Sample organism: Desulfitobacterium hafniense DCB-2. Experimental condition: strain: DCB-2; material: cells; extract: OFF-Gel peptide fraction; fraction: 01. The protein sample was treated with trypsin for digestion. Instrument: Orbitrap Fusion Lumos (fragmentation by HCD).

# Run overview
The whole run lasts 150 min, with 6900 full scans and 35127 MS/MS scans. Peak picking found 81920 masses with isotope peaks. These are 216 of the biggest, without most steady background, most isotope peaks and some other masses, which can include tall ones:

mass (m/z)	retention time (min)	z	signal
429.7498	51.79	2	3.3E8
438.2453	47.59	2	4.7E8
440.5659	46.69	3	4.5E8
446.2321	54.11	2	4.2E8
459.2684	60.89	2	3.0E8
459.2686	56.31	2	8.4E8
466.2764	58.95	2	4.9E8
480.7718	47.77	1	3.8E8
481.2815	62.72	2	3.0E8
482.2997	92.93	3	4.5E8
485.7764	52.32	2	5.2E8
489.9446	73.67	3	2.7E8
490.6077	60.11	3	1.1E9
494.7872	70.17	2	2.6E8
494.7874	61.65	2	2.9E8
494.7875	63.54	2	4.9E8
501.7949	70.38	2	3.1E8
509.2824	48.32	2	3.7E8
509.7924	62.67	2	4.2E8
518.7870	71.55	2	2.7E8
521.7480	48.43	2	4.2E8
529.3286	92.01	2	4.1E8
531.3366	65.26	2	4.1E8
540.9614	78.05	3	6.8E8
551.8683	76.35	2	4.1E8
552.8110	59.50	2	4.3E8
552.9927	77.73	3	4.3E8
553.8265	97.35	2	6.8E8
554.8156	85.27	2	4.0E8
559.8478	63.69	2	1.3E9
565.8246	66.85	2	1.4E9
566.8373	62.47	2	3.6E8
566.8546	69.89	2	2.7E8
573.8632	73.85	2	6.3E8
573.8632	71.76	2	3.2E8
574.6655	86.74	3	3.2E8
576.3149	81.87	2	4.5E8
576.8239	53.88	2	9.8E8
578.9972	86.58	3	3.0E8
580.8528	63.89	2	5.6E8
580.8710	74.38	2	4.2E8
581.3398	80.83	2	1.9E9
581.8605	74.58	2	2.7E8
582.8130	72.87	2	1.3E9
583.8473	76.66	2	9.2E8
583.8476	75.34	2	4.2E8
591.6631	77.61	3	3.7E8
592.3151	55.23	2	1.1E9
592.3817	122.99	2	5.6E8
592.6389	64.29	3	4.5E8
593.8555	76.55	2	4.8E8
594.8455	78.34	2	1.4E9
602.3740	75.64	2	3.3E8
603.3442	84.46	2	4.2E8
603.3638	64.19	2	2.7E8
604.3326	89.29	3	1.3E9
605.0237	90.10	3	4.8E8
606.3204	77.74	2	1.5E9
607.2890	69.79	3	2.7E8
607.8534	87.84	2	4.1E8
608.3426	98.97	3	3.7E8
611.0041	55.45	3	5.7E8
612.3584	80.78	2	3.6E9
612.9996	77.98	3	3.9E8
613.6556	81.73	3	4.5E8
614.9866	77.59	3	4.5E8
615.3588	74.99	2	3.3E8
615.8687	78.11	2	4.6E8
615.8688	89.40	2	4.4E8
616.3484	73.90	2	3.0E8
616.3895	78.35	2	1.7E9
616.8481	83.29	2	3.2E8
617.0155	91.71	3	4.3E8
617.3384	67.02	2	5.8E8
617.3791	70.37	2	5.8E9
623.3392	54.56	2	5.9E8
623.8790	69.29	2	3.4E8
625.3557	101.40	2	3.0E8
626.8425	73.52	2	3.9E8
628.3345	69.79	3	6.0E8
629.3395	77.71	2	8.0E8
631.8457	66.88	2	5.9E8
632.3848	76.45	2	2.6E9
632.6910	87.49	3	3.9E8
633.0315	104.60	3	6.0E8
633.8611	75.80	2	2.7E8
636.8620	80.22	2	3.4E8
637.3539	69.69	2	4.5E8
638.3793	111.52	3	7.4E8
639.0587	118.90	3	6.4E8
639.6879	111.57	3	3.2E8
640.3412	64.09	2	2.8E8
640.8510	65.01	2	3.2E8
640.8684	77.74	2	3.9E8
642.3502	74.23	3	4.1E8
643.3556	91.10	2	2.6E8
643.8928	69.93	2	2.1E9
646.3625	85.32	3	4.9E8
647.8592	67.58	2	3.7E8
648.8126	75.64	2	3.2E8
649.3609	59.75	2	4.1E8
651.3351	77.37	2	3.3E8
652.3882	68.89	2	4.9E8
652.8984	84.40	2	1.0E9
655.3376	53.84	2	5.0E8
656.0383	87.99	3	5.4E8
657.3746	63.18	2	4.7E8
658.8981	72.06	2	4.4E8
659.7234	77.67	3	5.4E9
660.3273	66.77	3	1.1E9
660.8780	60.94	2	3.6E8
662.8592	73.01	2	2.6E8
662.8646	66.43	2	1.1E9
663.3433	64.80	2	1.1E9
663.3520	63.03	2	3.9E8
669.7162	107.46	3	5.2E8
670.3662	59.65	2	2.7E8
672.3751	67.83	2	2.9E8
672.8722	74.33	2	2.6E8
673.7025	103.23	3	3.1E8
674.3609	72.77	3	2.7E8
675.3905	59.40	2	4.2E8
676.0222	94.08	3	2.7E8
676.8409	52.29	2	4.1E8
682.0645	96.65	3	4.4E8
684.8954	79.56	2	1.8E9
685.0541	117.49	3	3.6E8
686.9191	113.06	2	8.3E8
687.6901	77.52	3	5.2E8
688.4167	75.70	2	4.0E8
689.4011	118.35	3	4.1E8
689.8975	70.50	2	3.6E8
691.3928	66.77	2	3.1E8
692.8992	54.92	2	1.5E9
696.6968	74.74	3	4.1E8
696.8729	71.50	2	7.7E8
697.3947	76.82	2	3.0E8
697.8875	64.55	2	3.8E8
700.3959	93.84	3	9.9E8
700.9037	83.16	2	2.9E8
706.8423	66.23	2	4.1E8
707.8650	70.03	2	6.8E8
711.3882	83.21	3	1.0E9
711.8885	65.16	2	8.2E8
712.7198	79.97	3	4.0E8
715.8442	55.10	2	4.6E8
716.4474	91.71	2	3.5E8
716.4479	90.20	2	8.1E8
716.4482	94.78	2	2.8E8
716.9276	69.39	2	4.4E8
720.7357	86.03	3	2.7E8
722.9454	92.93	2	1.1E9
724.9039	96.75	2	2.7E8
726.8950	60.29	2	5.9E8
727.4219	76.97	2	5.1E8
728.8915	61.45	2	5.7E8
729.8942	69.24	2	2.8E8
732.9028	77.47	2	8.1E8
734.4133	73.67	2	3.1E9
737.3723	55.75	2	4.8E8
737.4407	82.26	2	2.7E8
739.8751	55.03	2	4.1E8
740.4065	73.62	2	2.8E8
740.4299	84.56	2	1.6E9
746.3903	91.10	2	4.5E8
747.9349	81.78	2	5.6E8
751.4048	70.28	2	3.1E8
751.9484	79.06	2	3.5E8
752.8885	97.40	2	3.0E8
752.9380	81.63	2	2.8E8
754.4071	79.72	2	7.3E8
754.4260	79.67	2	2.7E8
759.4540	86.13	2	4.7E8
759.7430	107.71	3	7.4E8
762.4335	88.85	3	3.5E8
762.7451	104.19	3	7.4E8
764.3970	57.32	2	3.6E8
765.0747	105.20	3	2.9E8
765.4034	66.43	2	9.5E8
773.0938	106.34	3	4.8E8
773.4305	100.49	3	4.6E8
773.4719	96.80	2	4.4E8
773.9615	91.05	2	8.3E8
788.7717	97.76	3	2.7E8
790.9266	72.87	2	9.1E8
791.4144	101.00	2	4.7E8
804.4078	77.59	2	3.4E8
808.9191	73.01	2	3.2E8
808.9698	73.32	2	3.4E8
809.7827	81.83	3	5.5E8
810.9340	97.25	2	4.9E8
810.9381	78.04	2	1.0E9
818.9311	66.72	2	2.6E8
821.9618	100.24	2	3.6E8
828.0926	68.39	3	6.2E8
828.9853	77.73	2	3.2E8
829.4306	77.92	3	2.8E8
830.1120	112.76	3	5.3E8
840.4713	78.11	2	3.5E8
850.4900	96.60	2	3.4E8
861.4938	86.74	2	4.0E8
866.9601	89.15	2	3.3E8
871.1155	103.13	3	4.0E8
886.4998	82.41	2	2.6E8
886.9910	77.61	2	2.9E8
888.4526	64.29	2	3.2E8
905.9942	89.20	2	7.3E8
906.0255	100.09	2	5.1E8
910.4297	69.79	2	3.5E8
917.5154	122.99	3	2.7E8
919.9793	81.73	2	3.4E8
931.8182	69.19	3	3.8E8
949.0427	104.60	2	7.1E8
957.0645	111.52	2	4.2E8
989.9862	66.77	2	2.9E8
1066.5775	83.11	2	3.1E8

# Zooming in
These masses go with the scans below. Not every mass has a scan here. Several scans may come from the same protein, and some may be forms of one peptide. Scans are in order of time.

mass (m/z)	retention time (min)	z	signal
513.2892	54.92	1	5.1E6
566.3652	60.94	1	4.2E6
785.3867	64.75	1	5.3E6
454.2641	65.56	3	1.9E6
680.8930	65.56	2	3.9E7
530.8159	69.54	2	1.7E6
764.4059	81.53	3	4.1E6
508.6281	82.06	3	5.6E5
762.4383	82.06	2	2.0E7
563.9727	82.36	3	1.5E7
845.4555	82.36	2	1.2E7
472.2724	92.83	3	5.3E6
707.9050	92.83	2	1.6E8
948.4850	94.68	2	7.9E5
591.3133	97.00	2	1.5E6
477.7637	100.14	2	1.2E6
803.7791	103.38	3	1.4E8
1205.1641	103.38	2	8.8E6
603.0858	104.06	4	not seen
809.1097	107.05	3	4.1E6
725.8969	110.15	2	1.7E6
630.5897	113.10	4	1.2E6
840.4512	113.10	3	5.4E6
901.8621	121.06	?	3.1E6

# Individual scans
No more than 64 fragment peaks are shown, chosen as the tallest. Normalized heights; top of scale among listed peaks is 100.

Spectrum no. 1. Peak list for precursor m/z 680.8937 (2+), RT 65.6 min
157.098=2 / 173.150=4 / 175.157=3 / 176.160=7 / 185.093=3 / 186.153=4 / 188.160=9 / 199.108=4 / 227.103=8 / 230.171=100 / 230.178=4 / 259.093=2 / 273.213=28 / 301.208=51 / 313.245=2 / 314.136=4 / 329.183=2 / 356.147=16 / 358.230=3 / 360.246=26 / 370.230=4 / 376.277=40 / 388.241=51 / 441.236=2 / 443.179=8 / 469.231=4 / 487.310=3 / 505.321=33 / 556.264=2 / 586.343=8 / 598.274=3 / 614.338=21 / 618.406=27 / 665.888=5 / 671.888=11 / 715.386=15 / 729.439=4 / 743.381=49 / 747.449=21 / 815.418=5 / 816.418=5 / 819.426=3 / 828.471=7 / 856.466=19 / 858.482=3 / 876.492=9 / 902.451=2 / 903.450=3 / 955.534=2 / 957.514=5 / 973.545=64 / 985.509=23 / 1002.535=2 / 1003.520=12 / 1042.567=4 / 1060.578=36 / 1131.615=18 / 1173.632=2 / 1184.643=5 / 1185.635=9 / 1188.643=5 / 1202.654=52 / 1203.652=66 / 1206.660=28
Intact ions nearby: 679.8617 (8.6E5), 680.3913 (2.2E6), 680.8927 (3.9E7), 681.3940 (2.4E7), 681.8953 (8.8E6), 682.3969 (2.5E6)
Call: [+229.1629]-ASPEEIEK[+229.1629] [99%]
Source protein: RNA binding S1 domain protein (Dhaf_2903, B8FYK3)
Peak labels: int SP-CO = 157.098, int SP = 185.093, int PE-CO = 199.108, int PE = 227.103, tag ion = 230.171, int EE = 259.093, a1 = 273.213, b1 = 301.208, int SPE = 314.136, int PEE = 356.147, a2 = 360.246, b2-H2O = 370.230, y1 = 376.277, b2 = 388.241, int SPEE = 443.179, int PEEI = 469.231, y2-H2O = 487.310, y2 = 505.321, a4 = 586.343, int PEEIE = 598.274, b4 = 614.338, y3 = 618.406, p-H2O++ = 671.888, a5 = 715.386, y4-H2O = 729.439, b5 = 743.381, y4 = 747.449, a6 = 828.471, b6 = 856.466, y5-H2O = 858.482, y5 = 876.492, y6-H2O = 955.534, a7 = 957.514, y6 = 973.545, b7 = 985.509, y7-H2O = 1042.567, y7 = 1060.578

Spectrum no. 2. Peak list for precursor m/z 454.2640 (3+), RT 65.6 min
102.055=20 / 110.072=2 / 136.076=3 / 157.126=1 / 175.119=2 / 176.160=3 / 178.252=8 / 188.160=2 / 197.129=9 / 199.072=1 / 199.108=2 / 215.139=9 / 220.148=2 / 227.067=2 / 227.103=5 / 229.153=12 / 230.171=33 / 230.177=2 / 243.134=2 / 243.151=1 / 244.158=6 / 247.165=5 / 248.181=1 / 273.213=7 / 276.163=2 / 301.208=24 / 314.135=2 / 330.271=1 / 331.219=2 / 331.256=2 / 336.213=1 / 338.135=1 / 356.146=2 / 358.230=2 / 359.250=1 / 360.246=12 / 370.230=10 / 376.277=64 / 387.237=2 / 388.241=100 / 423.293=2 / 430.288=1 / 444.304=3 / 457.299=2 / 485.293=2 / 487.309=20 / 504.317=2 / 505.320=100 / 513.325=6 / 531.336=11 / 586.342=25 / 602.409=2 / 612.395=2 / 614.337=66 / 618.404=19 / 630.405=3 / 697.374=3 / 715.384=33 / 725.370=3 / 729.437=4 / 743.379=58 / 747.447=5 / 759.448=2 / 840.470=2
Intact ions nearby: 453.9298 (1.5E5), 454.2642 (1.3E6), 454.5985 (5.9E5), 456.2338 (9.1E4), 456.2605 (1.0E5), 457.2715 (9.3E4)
The same neutral mass as scan 1, at another charge and at about the same time. The peaks in common include scan 1's b1, b2, b4, b5, y1, y2, y3 and y4.
Call: [+229.1629]-ASPEEIEK[+229.1629] [99%]
Source protein: RNA binding S1 domain protein (Dhaf_2903, B8FYK3)
Peak labels: immonium E = 102.055, int PE-CO = 199.108, int EI-CO = 215.139, int PE = 227.103, tag ion = 230.171, int EI = 243.134, y2-H2O++ = 244.158, a1 = 273.213, b1 = 301.208, int SPE = 314.135, int PEE-H2O = 338.135, int PEE = 356.146, y1-NH3 = 359.250, a2 = 360.246, b2-H2O = 370.230, y1 = 376.277, b2 = 388.241, a3 = 457.299, b3 = 485.293, y2-H2O = 487.309, y2 = 505.320, a4 = 586.342, b4 = 614.337, y3 = 618.404, a5 = 715.384, b5-H2O = 725.370, y4-H2O = 729.437, b5 = 743.379, y4 = 747.447

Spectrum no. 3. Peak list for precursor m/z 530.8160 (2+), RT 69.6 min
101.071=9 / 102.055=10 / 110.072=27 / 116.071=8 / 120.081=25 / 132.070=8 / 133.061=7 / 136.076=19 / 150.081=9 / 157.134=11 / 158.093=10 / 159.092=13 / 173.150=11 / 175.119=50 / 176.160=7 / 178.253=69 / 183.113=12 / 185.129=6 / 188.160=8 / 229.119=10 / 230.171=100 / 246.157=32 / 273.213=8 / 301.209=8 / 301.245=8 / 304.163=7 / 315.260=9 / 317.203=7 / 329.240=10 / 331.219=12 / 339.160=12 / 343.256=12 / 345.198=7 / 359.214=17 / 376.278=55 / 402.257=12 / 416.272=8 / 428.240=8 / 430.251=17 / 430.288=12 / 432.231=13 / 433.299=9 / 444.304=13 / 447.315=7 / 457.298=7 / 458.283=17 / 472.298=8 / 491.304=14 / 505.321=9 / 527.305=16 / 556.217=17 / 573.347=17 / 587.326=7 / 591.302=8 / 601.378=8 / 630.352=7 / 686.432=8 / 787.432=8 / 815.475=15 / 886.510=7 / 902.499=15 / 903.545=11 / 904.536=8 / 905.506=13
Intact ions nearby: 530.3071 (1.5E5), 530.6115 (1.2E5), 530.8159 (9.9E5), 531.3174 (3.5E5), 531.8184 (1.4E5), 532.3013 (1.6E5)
Call: [+229.1629]-TIELEAR [99%]
Source protein: Hydrogenase large subunit domain protein (Dhaf_0996, B8FYG9)
Peak labels: immonium E = 102.055, y1-NH3 = 158.093, y1 = 175.119, tag ion = 230.171, y2 = 246.157, b1 = 331.219, b2 = 444.304, b3 = 573.347, b4 = 686.432, b5 = 815.475, b6 = 886.510

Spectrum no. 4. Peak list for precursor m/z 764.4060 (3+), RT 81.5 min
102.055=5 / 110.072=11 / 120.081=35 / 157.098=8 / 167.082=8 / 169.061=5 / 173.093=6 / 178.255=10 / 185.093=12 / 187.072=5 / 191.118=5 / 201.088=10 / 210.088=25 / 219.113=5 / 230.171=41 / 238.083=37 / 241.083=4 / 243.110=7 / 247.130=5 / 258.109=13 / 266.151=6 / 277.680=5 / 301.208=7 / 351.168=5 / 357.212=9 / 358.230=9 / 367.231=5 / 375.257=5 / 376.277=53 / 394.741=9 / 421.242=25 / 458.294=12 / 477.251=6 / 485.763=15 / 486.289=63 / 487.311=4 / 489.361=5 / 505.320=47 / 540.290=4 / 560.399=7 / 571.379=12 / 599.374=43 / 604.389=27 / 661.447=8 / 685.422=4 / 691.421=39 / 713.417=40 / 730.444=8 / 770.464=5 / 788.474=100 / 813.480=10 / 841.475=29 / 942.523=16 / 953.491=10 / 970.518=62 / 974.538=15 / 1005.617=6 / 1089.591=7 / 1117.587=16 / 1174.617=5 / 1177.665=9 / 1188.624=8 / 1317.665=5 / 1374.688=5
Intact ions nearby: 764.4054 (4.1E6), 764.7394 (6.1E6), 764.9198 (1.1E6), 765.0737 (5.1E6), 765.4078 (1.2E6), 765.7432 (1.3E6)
Call: [+229.1629]-AGQLNQEFAEGEPSVEK[+229.1629] [99%]
Source protein: Uncharacterized protein (Dhaf_4128, B8FTP5)
Peak labels: immonium E = 102.055, immonium F = 120.081, int PS-CO = 157.098, int PS-H2O = 167.082, int EG-H2O = 169.061, int AE-CO = 173.093, int PS = 185.093, int EG = 187.072, int FA-CO = 191.118, int AE = 201.088, int FA = 219.113, tag ion = 230.171, int NQ = 243.110, int QE = 258.109, b1 = 301.208, b2 = 358.230, y1 = 376.277, y5++ = 394.741, a3 = 458.294, b3 = 486.289, y2-H2O = 487.311, y2 = 505.320, a4 = 571.379, b4 = 599.374, y3 = 604.389, a5 = 685.422, y4 = 691.421, b5 = 713.417, y5-H2O = 770.464, y5 = 788.474, a6 = 813.480, b6 = 841.475, a7 = 942.523, b7-NH3 = 953.491, b7 = 970.518, y7 = 974.538, a8 = 1089.591, b8 = 1117.587, y9 = 1174.617, b9 = 1188.624, b10 = 1317.665, b11 = 1374.688

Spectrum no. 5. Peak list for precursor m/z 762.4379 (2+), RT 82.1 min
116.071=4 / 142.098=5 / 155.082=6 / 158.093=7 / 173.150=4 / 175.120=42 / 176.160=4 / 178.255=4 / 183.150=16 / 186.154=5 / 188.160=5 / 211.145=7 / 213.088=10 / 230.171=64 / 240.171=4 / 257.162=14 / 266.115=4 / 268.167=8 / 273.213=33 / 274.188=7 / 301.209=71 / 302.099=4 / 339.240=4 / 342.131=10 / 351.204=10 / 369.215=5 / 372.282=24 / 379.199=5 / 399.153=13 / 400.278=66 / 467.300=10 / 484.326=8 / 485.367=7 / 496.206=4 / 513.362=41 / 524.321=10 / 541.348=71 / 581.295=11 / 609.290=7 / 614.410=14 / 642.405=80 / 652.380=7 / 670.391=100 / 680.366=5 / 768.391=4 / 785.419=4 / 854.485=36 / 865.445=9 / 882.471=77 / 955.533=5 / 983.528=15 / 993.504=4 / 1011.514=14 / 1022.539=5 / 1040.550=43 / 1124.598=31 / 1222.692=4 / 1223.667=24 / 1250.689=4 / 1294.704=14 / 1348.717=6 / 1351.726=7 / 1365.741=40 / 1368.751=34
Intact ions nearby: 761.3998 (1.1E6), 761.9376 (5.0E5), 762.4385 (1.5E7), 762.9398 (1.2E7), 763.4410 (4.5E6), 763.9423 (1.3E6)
Call: [+229.1629]-AVLEPDEGPIVR [99%]
Source protein: Hydrogenase large subunit domain protein (Dhaf_0996, B8FYG9)
Peak labels: int GP = 155.082, y1-NH3 = 158.093, y1 = 175.120, int PI-CO = 183.150, int PI = 211.145, int PD = 213.088, tag ion = 230.171, y2-NH3 = 257.162, int GPI = 268.167, a1 = 273.213, y2 = 274.188, b1 = 301.209, int DEG = 302.099, int EPD = 342.131, a2 = 372.282, int PDEG = 399.153, b2 = 400.278, y4-NH3 = 467.300, y4 = 484.326, a3 = 485.367, int PDEGP = 496.206, b3 = 513.362, y5-NH3 = 524.321, y5 = 541.348, int PDEGPI = 609.290, a4 = 614.410, b4 = 642.405, y6-H2O = 652.380, y6 = 670.391, y7-NH3 = 768.391, y7 = 785.419, b6 = 854.485, y8-NH3 = 865.445, y8 = 882.471, a7 = 955.533, b7 = 983.528, y9-H2O = 993.504, y9 = 1011.514, b8-H2O = 1022.539, b8 = 1040.550, y10 = 1124.598, a10 = 1222.692, y11 = 1223.667, b10 = 1250.689

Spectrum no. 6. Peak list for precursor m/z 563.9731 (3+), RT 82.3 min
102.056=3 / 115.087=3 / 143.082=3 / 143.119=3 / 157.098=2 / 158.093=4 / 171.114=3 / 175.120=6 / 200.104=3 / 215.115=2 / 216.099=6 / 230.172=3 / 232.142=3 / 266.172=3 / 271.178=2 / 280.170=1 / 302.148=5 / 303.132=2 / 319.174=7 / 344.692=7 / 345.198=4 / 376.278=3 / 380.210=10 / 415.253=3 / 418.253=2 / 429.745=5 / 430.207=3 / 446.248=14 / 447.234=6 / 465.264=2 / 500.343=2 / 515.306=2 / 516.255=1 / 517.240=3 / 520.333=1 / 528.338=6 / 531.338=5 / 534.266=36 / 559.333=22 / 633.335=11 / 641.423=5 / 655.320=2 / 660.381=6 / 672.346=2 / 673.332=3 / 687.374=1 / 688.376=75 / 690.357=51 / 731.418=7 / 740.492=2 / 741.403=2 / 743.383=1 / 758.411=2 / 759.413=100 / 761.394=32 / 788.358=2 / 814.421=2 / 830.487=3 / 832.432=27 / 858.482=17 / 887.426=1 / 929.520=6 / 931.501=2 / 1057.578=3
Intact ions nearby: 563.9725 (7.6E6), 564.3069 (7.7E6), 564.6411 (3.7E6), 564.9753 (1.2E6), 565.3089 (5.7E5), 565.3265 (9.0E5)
Call: [+229.1629]-DTIEAVAAGVSQSGR [99%]
Source protein: Methyl-accepting chemotaxis sensory transducer (Dhaf_4516, B8FWL9)
Peak labels: immonium E = 102.056, int AA-CO = 115.087, int AA = 143.082, int AV-CO = 143.119, int GV = 157.098, y1-NH3 = 158.093, int AV = 171.114, y1 = 175.120, int AAG = 200.104, y2-NH3 = 215.115, int SQ = 216.099, tag ion = 230.172, y2 = 232.142, y3-NH3 = 302.148, int SQS = 303.132, y3 = 319.174, b1 = 345.198, a2 = 418.253, y4-NH3 = 430.207, b2 = 446.248, y4 = 447.234, y5-H2O = 516.255, y5-NH3 = 517.240, a3 = 531.338, y5 = 534.266, b3 = 559.333, y6 = 633.335, a4 = 660.381, y7-H2O = 672.346, y7-NH3 = 673.332, b4 = 688.376, y7 = 690.357, a5 = 731.418, b5-H2O = 741.403, y8-H2O = 743.383, b5 = 759.413, y8 = 761.394, y9-H2O = 814.421, a6 = 830.487, y9 = 832.432, b6 = 858.482, b7 = 929.520, y10 = 931.501, b9 = 1057.578

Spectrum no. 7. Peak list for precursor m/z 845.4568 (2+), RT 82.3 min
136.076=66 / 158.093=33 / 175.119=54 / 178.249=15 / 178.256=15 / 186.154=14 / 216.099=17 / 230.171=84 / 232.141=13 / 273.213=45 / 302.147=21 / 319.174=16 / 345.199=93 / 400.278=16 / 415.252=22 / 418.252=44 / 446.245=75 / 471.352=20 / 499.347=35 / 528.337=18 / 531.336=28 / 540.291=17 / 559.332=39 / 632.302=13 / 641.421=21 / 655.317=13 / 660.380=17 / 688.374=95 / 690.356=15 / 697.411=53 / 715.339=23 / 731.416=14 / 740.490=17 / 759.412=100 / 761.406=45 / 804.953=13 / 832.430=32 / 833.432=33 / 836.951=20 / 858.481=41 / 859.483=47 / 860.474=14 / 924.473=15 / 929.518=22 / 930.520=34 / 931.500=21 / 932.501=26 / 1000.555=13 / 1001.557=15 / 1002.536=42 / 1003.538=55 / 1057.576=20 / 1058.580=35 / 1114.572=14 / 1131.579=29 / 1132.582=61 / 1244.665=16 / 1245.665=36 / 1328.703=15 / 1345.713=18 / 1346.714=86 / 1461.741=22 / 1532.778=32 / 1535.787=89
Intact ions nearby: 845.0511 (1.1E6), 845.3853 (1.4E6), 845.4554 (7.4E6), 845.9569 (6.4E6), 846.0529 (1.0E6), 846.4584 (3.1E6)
The same neutral mass as scan 6, at another charge and at about the same time. Shared peaks include that scan's b7, b9, y1, y2, y3, y7, y9 and y10.
Call: [+229.1629]-DTIEAVAAGVSQSGR [99%]
Source protein: Methyl-accepting chemotaxis sensory transducer (Dhaf_4516, B8FWL9)
Peak labels: y1-NH3 = 158.093, y1 = 175.119, int SQ = 216.099, tag ion = 230.171, y2 = 232.141, y3-NH3 = 302.147, y3 = 319.174, b1 = 345.199, a2 = 418.252, b2 = 446.245, a3 = 531.336, b3 = 559.332, a4 = 660.380, b4 = 688.374, y7 = 690.356, a5 = 731.416, b5 = 759.412, y9 = 832.430, y9 isotope = 833.432, b6 = 858.481, b7 = 929.518, y10 = 931.500, b8 = 1000.555, b8 isotope = 1001.557, y11 = 1002.536, b9 = 1057.576, y12 = 1131.579, y13 = 1244.665, y14 = 1345.713

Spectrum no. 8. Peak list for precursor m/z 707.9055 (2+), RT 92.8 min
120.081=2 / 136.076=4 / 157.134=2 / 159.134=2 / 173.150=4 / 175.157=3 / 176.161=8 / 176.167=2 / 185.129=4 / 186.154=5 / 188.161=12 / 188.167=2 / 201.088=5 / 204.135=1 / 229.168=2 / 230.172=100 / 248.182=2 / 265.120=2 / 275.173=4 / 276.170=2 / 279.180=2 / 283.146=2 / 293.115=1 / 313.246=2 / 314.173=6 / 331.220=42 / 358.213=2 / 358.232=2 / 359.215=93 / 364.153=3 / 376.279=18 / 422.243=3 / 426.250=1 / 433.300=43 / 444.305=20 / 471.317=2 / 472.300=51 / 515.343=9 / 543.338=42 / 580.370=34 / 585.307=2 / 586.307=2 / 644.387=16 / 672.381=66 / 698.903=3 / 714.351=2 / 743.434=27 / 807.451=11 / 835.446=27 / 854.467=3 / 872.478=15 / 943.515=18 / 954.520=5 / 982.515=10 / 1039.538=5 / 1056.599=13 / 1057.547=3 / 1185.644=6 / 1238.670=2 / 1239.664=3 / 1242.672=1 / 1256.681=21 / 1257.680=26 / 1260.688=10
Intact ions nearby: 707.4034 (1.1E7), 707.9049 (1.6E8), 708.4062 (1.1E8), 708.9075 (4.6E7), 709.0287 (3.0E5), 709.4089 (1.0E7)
Call: [+229.1629]-ELAEYFGK[+229.1629] [99%]
Source protein: Small ribosomal subunit protein uS9 (rpsI, B8FW05)
Peak labels: immonium F = 120.081, immonium Y = 136.076, int LA-CO = 157.134, int LA = 185.129, int AE = 201.088, tag ion = 230.172, int EY-CO = 265.120, int EY = 293.115, int LAE = 314.173, a1 = 331.220, b1 = 359.215, int AEY = 364.153, y1 = 376.279, y2 = 433.300, a2 = 444.305, b2 = 472.300, a3 = 515.343, b3 = 543.338, y3 = 580.370, a4 = 644.387, b4 = 672.381, p-H2O++ = 698.903, y4 = 743.434, a5 = 807.451, b5 = 835.446, y5-H2O = 854.467, y5 = 872.478, y6 = 943.515, a6 = 954.520, b6 = 982.515, b7 = 1039.538, y7 = 1056.599

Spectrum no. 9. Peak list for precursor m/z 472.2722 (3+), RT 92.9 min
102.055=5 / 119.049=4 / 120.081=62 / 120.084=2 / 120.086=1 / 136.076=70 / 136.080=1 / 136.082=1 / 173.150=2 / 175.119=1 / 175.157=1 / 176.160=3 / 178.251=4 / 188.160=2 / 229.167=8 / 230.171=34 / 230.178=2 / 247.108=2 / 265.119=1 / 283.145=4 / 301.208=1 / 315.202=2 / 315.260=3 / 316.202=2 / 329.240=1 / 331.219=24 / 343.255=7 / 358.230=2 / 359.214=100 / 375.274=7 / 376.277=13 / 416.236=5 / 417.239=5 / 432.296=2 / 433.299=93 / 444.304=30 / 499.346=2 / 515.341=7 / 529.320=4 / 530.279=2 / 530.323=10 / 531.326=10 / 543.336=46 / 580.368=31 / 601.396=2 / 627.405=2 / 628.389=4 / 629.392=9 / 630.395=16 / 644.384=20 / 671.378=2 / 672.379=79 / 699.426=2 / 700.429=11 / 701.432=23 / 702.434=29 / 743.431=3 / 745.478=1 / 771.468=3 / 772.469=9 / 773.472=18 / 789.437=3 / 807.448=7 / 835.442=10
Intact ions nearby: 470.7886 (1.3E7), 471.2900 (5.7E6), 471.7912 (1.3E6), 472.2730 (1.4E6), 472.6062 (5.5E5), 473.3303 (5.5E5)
Same neutral mass as scan 8, in a different charge state and at about the same time. The peaks in common include scan 8's b1, b3, b4, b5, y1, y2, y3 and y4.
Call: [+229.1629]-ELAEYFGK[+229.1629] [99%]
Source protein: Small ribosomal subunit protein uS9 (rpsI, B8FW05)
Peak labels: immonium E = 102.055, immonium F = 120.081, immonium Y = 136.076, tag ion = 230.171, a1 = 331.219, b1 = 359.214, y1 = 376.277, y2 = 433.299, a2 = 444.304, a3 = 515.341, b3 = 543.336, y3 = 580.368, a4 = 644.384, b4 = 672.379, y4 = 743.431, a5 = 807.448, b5 = 835.442

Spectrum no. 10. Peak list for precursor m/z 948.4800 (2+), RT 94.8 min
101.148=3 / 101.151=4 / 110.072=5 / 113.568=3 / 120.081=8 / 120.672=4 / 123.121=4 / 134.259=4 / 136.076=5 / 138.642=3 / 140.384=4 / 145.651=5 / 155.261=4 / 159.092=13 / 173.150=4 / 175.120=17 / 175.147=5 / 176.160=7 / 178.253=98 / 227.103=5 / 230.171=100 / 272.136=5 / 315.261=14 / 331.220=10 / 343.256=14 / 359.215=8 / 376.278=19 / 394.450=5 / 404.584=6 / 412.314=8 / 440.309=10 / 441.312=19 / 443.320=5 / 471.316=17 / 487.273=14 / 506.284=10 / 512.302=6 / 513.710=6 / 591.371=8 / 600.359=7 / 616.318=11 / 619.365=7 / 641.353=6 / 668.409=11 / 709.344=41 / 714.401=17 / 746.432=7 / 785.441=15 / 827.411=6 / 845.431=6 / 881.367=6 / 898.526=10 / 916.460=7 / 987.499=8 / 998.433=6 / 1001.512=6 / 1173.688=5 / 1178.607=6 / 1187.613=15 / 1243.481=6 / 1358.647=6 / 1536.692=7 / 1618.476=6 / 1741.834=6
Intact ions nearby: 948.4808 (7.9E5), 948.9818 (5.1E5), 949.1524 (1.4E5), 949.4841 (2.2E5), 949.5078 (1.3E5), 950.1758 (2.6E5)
Call: [+229.1629]-LQENALSSDFSWNR [99%]
Source protein: Glycogen synthase (glgA, B8G1G3)
Peak labels: immonium F = 120.081, immonium W = 159.092, y1 = 175.120, tag ion = 230.171, y2-NH3 = 272.136, a1 = 315.261, b1 = 343.256, a2 = 443.320, b2 = 471.316, b3 = 600.359, y5 = 709.344, b4 = 714.401, b5 = 785.441, b6 = 898.526, y8 = 998.433, b9 = 1187.613, y13-NH3 = 1536.692

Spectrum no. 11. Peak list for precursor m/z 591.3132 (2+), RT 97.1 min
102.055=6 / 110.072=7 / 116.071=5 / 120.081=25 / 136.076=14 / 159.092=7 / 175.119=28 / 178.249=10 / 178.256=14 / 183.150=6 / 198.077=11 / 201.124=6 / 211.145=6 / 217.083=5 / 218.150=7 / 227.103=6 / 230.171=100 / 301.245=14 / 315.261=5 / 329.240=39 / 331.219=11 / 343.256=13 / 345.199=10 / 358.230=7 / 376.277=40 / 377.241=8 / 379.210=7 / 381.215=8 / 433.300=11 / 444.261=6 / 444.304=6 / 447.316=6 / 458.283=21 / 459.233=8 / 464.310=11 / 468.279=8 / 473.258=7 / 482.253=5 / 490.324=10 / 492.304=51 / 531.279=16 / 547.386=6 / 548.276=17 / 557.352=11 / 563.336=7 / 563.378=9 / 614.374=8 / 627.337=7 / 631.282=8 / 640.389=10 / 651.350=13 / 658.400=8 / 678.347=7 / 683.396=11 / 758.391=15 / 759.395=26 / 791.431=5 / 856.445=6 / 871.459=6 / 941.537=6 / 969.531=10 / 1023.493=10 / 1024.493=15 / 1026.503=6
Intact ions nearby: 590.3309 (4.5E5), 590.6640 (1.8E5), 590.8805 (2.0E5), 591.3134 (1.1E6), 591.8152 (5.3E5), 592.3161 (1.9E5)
Call: [+229.1629]-WDFLSER [50%]; anything else [50%]
Source protein: Transcriptional regulator, PadR-like family (Dhaf_2172, B8FSJ5), if the peptide is right
Peak labels: immonium E = 102.055, immonium F = 120.081, immonium W = 159.092, y1 = 175.119, tag ion = 230.171, b2 = 531.279, y5 = 651.350, b3 = 678.347, b4 = 791.431

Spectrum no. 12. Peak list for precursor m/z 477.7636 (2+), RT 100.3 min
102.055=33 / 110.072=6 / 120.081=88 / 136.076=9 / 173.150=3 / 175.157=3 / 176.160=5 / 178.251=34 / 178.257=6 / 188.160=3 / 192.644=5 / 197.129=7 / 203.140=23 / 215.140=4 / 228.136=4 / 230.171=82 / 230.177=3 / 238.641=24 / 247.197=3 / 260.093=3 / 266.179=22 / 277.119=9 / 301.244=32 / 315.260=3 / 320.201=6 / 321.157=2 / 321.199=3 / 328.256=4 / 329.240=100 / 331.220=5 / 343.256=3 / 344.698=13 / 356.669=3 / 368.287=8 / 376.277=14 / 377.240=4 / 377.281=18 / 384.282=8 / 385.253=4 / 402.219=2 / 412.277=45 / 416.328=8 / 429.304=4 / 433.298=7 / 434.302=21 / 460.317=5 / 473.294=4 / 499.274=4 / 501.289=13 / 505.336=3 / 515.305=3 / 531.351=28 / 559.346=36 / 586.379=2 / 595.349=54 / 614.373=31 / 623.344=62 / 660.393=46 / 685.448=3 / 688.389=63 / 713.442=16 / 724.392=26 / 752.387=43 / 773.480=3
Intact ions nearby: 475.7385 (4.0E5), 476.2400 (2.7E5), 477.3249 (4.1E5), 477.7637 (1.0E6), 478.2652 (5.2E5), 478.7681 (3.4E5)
Call: no peptide assigned

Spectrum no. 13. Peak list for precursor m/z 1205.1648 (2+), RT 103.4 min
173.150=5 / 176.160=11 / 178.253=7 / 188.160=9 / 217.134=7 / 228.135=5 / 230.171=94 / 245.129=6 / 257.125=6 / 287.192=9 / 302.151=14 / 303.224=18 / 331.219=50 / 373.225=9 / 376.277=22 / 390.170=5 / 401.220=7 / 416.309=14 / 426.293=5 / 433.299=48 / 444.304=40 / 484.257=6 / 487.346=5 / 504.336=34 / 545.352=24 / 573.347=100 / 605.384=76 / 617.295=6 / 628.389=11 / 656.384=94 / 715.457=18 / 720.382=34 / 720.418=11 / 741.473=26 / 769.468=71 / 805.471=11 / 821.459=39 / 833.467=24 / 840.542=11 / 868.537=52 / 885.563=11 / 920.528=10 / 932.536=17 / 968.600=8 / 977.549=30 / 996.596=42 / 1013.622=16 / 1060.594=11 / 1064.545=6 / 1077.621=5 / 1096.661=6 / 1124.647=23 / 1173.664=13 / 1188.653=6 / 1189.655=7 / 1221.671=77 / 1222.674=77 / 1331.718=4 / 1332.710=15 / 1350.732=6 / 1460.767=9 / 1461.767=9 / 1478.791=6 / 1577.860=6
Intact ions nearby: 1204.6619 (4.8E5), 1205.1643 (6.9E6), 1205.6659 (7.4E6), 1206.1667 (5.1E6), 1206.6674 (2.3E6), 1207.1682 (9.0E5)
Call: [+229.1629]-TLEM[+15.9949]IVQQPFGVTDTAGK[+229.1629] [99%]
Source protein: Small ribosomal subunit protein uS9 (rpsI, B8FW05)
Peak labels: int PF-CO = 217.134, int VQ = 228.135, tag ion = 230.171, int PF = 245.129, int QQ = 257.125, int PFG = 302.151, a1 = 303.224, b1 = 331.219, y1 = 376.277, int LEM[+15.9949] = 390.170, int PFGV = 401.220, a2 = 416.309, b2-H2O = 426.293, y2 = 433.299, b2 = 444.304, y3 = 504.336, a3 = 545.352, b3 = 573.347, y4 = 605.384, int PFGVTD = 617.295, b4-CH4SO = 656.384, b4 = 720.382, y5 = 720.418, b5-CH4SO = 769.468, a5 = 805.471, y6 = 821.459, b5 = 833.467, b6-CH4SO = 868.537, y7 = 920.528, b6 = 932.536, y8 = 977.549, b7-CH4SO = 996.596, b7 = 1060.594, b8 = 1188.653, b8 isotope = 1189.655, y10 = 1221.671, y10 isotope = 1222.674, y11-H2O = 1331.718, y11-NH3 = 1332.710, y12-NH3 = 1460.767, y12-NH3 isotope = 1461.767

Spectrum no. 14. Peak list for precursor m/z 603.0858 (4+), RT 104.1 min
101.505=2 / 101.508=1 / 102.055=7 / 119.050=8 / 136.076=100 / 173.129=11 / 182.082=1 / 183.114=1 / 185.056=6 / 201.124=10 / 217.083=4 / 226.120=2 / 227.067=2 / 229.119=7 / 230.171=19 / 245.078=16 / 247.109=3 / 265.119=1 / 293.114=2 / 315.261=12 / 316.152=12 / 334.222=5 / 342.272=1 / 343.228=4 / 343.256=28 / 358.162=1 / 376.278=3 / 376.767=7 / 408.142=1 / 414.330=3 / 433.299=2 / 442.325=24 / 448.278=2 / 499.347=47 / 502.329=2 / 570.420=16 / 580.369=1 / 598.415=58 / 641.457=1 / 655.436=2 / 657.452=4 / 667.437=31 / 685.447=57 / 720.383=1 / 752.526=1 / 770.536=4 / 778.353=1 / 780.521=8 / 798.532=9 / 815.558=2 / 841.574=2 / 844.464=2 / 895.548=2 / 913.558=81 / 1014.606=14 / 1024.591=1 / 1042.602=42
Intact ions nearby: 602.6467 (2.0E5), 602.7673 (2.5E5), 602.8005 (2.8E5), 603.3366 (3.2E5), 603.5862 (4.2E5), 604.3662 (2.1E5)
Same neutral mass as scan 13, in a different charge state. Shared peaks include that scan's b4, y1 and y2.
Call: [+229.1629]-TLEM[+15.9949]IVQQPFGVTDTAGK[+229.1629] [55%]; anything else [45%]
Source protein: Small ribosomal subunit protein uS9 (rpsI, B8FW05), if the peptide is right
Peak labels: immonium E = 102.055, tag ion = 230.171, y1 = 376.278, y2 = 433.299, b4 = 720.383

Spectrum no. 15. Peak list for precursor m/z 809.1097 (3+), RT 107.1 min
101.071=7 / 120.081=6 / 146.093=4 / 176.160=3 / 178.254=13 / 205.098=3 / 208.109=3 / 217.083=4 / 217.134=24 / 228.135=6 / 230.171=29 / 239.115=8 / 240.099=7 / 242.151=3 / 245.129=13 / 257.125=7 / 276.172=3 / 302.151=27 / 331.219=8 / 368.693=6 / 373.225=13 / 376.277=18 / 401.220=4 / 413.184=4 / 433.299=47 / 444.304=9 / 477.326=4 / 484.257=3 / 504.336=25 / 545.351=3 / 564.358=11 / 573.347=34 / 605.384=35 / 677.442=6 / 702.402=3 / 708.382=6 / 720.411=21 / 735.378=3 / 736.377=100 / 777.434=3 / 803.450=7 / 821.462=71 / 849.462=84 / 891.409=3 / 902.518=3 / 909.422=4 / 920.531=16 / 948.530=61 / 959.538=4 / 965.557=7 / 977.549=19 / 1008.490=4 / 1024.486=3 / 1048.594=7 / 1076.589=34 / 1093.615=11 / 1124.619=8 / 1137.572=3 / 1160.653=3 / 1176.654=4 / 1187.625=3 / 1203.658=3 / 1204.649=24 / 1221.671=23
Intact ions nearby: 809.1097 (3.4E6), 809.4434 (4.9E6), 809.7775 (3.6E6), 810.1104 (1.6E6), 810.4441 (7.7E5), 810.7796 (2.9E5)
Relative to scan 13, the neutral mass is about 15.99 Da heavier. Recurring here: that scan's y2, y3, y4, y5, y6, y7, y8 and y10. Shifted by that mass: that scan's b4 to 736.377, b5 to 849.462, b6 to 948.530, b7 to 1076.589, b8 to 1204.649.
Call: [+229.1629]-TLEM[+31.9898]IVQQPFGVTDTAGK[+229.1629] [90%]
Source protein: Small ribosomal subunit protein uS9 (rpsI, B8FW05)
Peak labels: immonium Q = 101.071, immonium F = 120.081, int FG = 205.098, int TD = 217.083, int PF-CO = 217.134, int VQ = 228.135, tag ion = 230.171, int PF = 245.129, int QQ = 257.125, int PFG = 302.151, b1 = 331.219, y1 = 376.277, int PFGV = 401.220, y2 = 433.299, b2 = 444.304, y3 = 504.336, a3 = 545.351, b3 = 573.347, y4 = 605.384, y5-H2O = 702.402, a4 = 708.382, y5 = 720.411, b4 = 736.377, y6-H2O = 803.450, y6 = 821.462, b5 = 849.462, y7-H2O = 902.518, y7 = 920.531, b6 = 948.530, y8-H2O = 959.538, y8 = 977.549, a7 = 1048.594, b7 = 1076.589, y9 = 1124.619, a8 = 1176.654, b8-NH3 = 1187.625, y10-H2O = 1203.658, b8 = 1204.649, y10 = 1221.671

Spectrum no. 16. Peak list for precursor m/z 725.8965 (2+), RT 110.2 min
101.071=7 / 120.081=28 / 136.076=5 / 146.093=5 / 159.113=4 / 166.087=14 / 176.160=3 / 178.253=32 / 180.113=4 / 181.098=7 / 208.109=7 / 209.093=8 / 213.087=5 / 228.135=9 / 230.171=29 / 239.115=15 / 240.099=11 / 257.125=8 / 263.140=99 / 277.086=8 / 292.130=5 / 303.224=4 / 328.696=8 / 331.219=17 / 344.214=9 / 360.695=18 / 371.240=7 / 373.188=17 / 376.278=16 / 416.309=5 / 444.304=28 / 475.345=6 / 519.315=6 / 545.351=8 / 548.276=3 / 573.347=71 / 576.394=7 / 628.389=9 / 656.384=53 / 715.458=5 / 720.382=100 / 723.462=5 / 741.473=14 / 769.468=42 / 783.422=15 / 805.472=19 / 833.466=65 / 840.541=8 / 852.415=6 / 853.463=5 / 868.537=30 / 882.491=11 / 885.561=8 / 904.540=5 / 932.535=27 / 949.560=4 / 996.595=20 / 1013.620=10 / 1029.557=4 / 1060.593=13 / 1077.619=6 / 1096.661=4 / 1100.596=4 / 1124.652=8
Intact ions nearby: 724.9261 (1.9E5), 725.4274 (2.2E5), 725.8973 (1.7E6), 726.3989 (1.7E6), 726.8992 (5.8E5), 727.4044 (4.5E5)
Against scan 13, this peptide measures about 958.54 Da lighter. Shared peaks include scan 13's b1, b2, b3, b4, b5, b6 and b7. Moved by the same mass: that scan's y10 to 263.140 (y2 here).
Call: [+229.1629]-TLEM[+15.9949]IVQQPF [99%]
Source protein: Small ribosomal subunit protein uS9 (rpsI, B8FW05)
Peak labels: immonium Q = 101.071, immonium F = 120.081, y1 = 166.087, int VQ = 228.135, tag ion = 230.171, int QQ = 257.125, y2 = 263.140, int EM[+15.9949] = 277.086, a1 = 303.224, b1 = 331.219, y3-H2O = 373.188, a2 = 416.309, b2 = 444.304, a3 = 545.351, b3 = 573.347, b4-CH4SO = 656.384, b4 = 720.382, b5-CH4SO = 769.468, a5 = 805.472, b5 = 833.466, b6-CH4SO = 868.537, a6 = 904.540, b6 = 932.535, b7-CH4SO = 996.595, b7 = 1060.593, b8-CH4SO = 1124.652

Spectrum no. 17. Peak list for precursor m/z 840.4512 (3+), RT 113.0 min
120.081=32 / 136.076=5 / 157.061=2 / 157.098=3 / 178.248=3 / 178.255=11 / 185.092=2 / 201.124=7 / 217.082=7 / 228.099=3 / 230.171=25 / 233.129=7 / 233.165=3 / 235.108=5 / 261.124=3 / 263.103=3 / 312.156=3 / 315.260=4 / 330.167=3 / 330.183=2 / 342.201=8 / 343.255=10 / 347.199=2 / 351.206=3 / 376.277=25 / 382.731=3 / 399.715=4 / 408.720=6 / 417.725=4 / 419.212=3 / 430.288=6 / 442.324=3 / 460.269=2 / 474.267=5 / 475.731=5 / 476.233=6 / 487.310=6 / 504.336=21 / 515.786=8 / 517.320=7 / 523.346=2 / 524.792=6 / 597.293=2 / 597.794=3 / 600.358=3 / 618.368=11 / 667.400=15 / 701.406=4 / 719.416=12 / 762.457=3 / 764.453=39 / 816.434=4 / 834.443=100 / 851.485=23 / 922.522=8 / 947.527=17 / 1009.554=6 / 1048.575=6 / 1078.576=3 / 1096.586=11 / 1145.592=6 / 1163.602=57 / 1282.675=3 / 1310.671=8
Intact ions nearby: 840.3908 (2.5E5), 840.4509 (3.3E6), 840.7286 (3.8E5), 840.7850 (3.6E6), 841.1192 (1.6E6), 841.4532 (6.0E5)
Call: [+229.1629]-LSSTTDITDFLSSASPYQK[+229.1629] [99%]
Source protein: RNA binding S1 domain protein (Dhaf_2903, B8FYK3)
Peak labels: immonium F = 120.081, immonium Y = 136.076, int SP-CO = 157.098, int SP = 185.092, int LS = 201.124, int TD = 217.082, tag ion = 230.171, int PY-CO = 233.129, int DF-CO = 235.108, int PY = 261.124, int DF = 263.103, int TDI-H2O = 312.156, a1 = 315.260, int TDI = 330.167, b1 = 343.255, y1 = 376.277, y4++ = 382.731, b2 = 430.288, y2-NH3 = 487.310, y2 = 504.336, b3 = 517.320, b4-H2O = 600.358, b4 = 618.368, y3 = 667.400, b5-H2O = 701.406, b5 = 719.416, y4 = 764.453, b6-H2O = 816.434, b6 = 834.443, y5 = 851.485, y6 = 922.522, b7 = 947.527, y7 = 1009.554, b8 = 1048.575, y8-H2O = 1078.576, y8 = 1096.586, b9-H2O = 1145.592, b9 = 1163.602, a10 = 1282.675, b10 = 1310.671

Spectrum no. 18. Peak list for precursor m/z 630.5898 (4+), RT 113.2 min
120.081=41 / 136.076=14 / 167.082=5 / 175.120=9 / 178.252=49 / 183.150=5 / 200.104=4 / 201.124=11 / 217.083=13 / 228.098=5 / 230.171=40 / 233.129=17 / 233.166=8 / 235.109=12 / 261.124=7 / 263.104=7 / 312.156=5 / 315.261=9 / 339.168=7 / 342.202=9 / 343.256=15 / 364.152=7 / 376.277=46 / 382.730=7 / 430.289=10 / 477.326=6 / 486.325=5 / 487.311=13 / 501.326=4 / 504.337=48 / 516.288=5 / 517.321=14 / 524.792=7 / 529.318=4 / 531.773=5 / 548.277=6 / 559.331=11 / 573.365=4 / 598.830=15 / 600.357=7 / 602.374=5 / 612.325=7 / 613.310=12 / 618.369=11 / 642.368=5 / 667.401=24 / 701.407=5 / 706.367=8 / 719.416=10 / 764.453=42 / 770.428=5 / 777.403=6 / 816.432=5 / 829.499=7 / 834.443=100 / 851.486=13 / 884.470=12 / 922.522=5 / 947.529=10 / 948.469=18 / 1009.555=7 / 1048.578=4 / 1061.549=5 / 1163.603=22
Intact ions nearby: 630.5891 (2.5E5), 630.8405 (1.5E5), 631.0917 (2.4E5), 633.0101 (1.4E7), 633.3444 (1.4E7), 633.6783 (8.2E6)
Same neutral mass as scan 17, in a different charge state and at about the same time. Shared peaks include that scan's y1, y2, y3, y4, y4++, y5, y6 and y7.
Call: [+229.1629]-LSSTTDITDFLSSASPYQK[+229.1629] [99%]
Source protein: RNA binding S1 domain protein (Dhaf_2903, B8FYK3)
Peak labels: immonium F = 120.081, immonium Y = 136.076, int LS = 201.124, int TD = 217.083, tag ion = 230.171, int PY-CO = 233.129, int DF-CO = 235.109, int PY = 261.124, int DF = 263.104, a1 = 315.261, b1 = 343.256, int TDF = 364.152, y1 = 376.277, y4++ = 382.730, b2 = 430.289, y2-H2O = 486.325, y2-NH3 = 487.311, y2 = 504.337, b3 = 517.321, b4-H2O = 600.357, b4 = 618.369, y3 = 667.401, b5-H2O = 701.407, b5 = 719.416, y4 = 764.453, b6-H2O = 816.432, b6 = 834.443, y5 = 851.486, y6 = 922.522, b7 = 947.529, y7 = 1009.555, b8 = 1048.578, b9 = 1163.603

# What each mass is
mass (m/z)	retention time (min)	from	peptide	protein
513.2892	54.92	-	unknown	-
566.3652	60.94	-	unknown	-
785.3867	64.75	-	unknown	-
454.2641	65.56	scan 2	[+229.1629]-ASPEEIEK[+229.1629]	RNA binding S1 domain protein (B8FYK3)
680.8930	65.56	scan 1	[+229.1629]-ASPEEIEK[+229.1629]	RNA binding S1 domain protein (B8FYK3)
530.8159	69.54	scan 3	[+229.1629]-TIELEAR	Hydrogenase large subunit domain protein (B8FYG9)
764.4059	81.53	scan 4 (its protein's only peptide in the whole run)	[+229.1629]-AGQLNQEFAEGEPSVEK[+229.1629]	Uncharacterized protein (B8FTP5) (rests on one peptide)
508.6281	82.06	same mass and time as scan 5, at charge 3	[+229.1629]-AVLEPDEGPIVR	Hydrogenase large subunit domain protein (B8FYG9)
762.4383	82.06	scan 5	[+229.1629]-AVLEPDEGPIVR	Hydrogenase large subunit domain protein (B8FYG9)
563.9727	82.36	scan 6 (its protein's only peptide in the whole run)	[+229.1629]-DTIEAVAAGVSQSGR	Methyl-accepting chemotaxis sensory transducer (B8FWL9) (rests on one peptide)
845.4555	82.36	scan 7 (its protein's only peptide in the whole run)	[+229.1629]-DTIEAVAAGVSQSGR	Methyl-accepting chemotaxis sensory transducer (B8FWL9) (rests on one peptide)
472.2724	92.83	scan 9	[+229.1629]-ELAEYFGK[+229.1629]	rpsI
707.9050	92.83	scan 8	[+229.1629]-ELAEYFGK[+229.1629]	rpsI
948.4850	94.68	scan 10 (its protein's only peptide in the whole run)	[+229.1629]-LQENALSSDFSWNR	glgA (rests on one peptide)
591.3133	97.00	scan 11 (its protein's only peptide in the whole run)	[+229.1629]-WDFLSER (only a guess)	Transcriptional regulator, PadR-like family (B8FSJ5), if the peptide is right (rests on one peptide)
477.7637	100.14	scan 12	unknown	-
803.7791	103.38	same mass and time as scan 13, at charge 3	[+229.1629]-TLEM[+15.9949]IVQQPFGVTDTAGK[+229.1629]	rpsI
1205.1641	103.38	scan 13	[+229.1629]-TLEM[+15.9949]IVQQPFGVTDTAGK[+229.1629]	rpsI
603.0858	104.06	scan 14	[+229.1629]-TLEM[+15.9949]IVQQPFGVTDTAGK[+229.1629] (uncertain)	rpsI, if the peptide is right
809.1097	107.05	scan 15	[+229.1629]-TLEM[+31.9898]IVQQPFGVTDTAGK[+229.1629]	rpsI
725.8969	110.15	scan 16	[+229.1629]-TLEM[+15.9949]IVQQPF	rpsI
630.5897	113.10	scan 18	[+229.1629]-LSSTTDITDFLSSASPYQK[+229.1629]	RNA binding S1 domain protein (B8FYK3)
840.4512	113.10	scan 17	[+229.1629]-LSSTTDITDFLSSASPYQK[+229.1629]	RNA binding S1 domain protein (B8FYK3)
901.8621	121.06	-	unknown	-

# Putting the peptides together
- Scans 1, 2, 17 and 18: 2 peptides of RNA binding S1 domain protein (Dhaf_2903, B8FYK3). These scans cover residues 128-146 and 239-246 of its 278 residues.
- Scans 3 and 5: 2 peptides of Hydrogenase large subunit domain protein (Dhaf_0996, B8FYG9). These scans cover residues 62-73 and 248-254 of its 454 residues.
- Scans 8, 9, 13, 15 and 16: 3 peptides of Small ribosomal subunit protein uS9 (rpsI, B8FW05). These scans cover residues 35-42 and 44-61 of its 131 residues. Scan 14 may belong here too.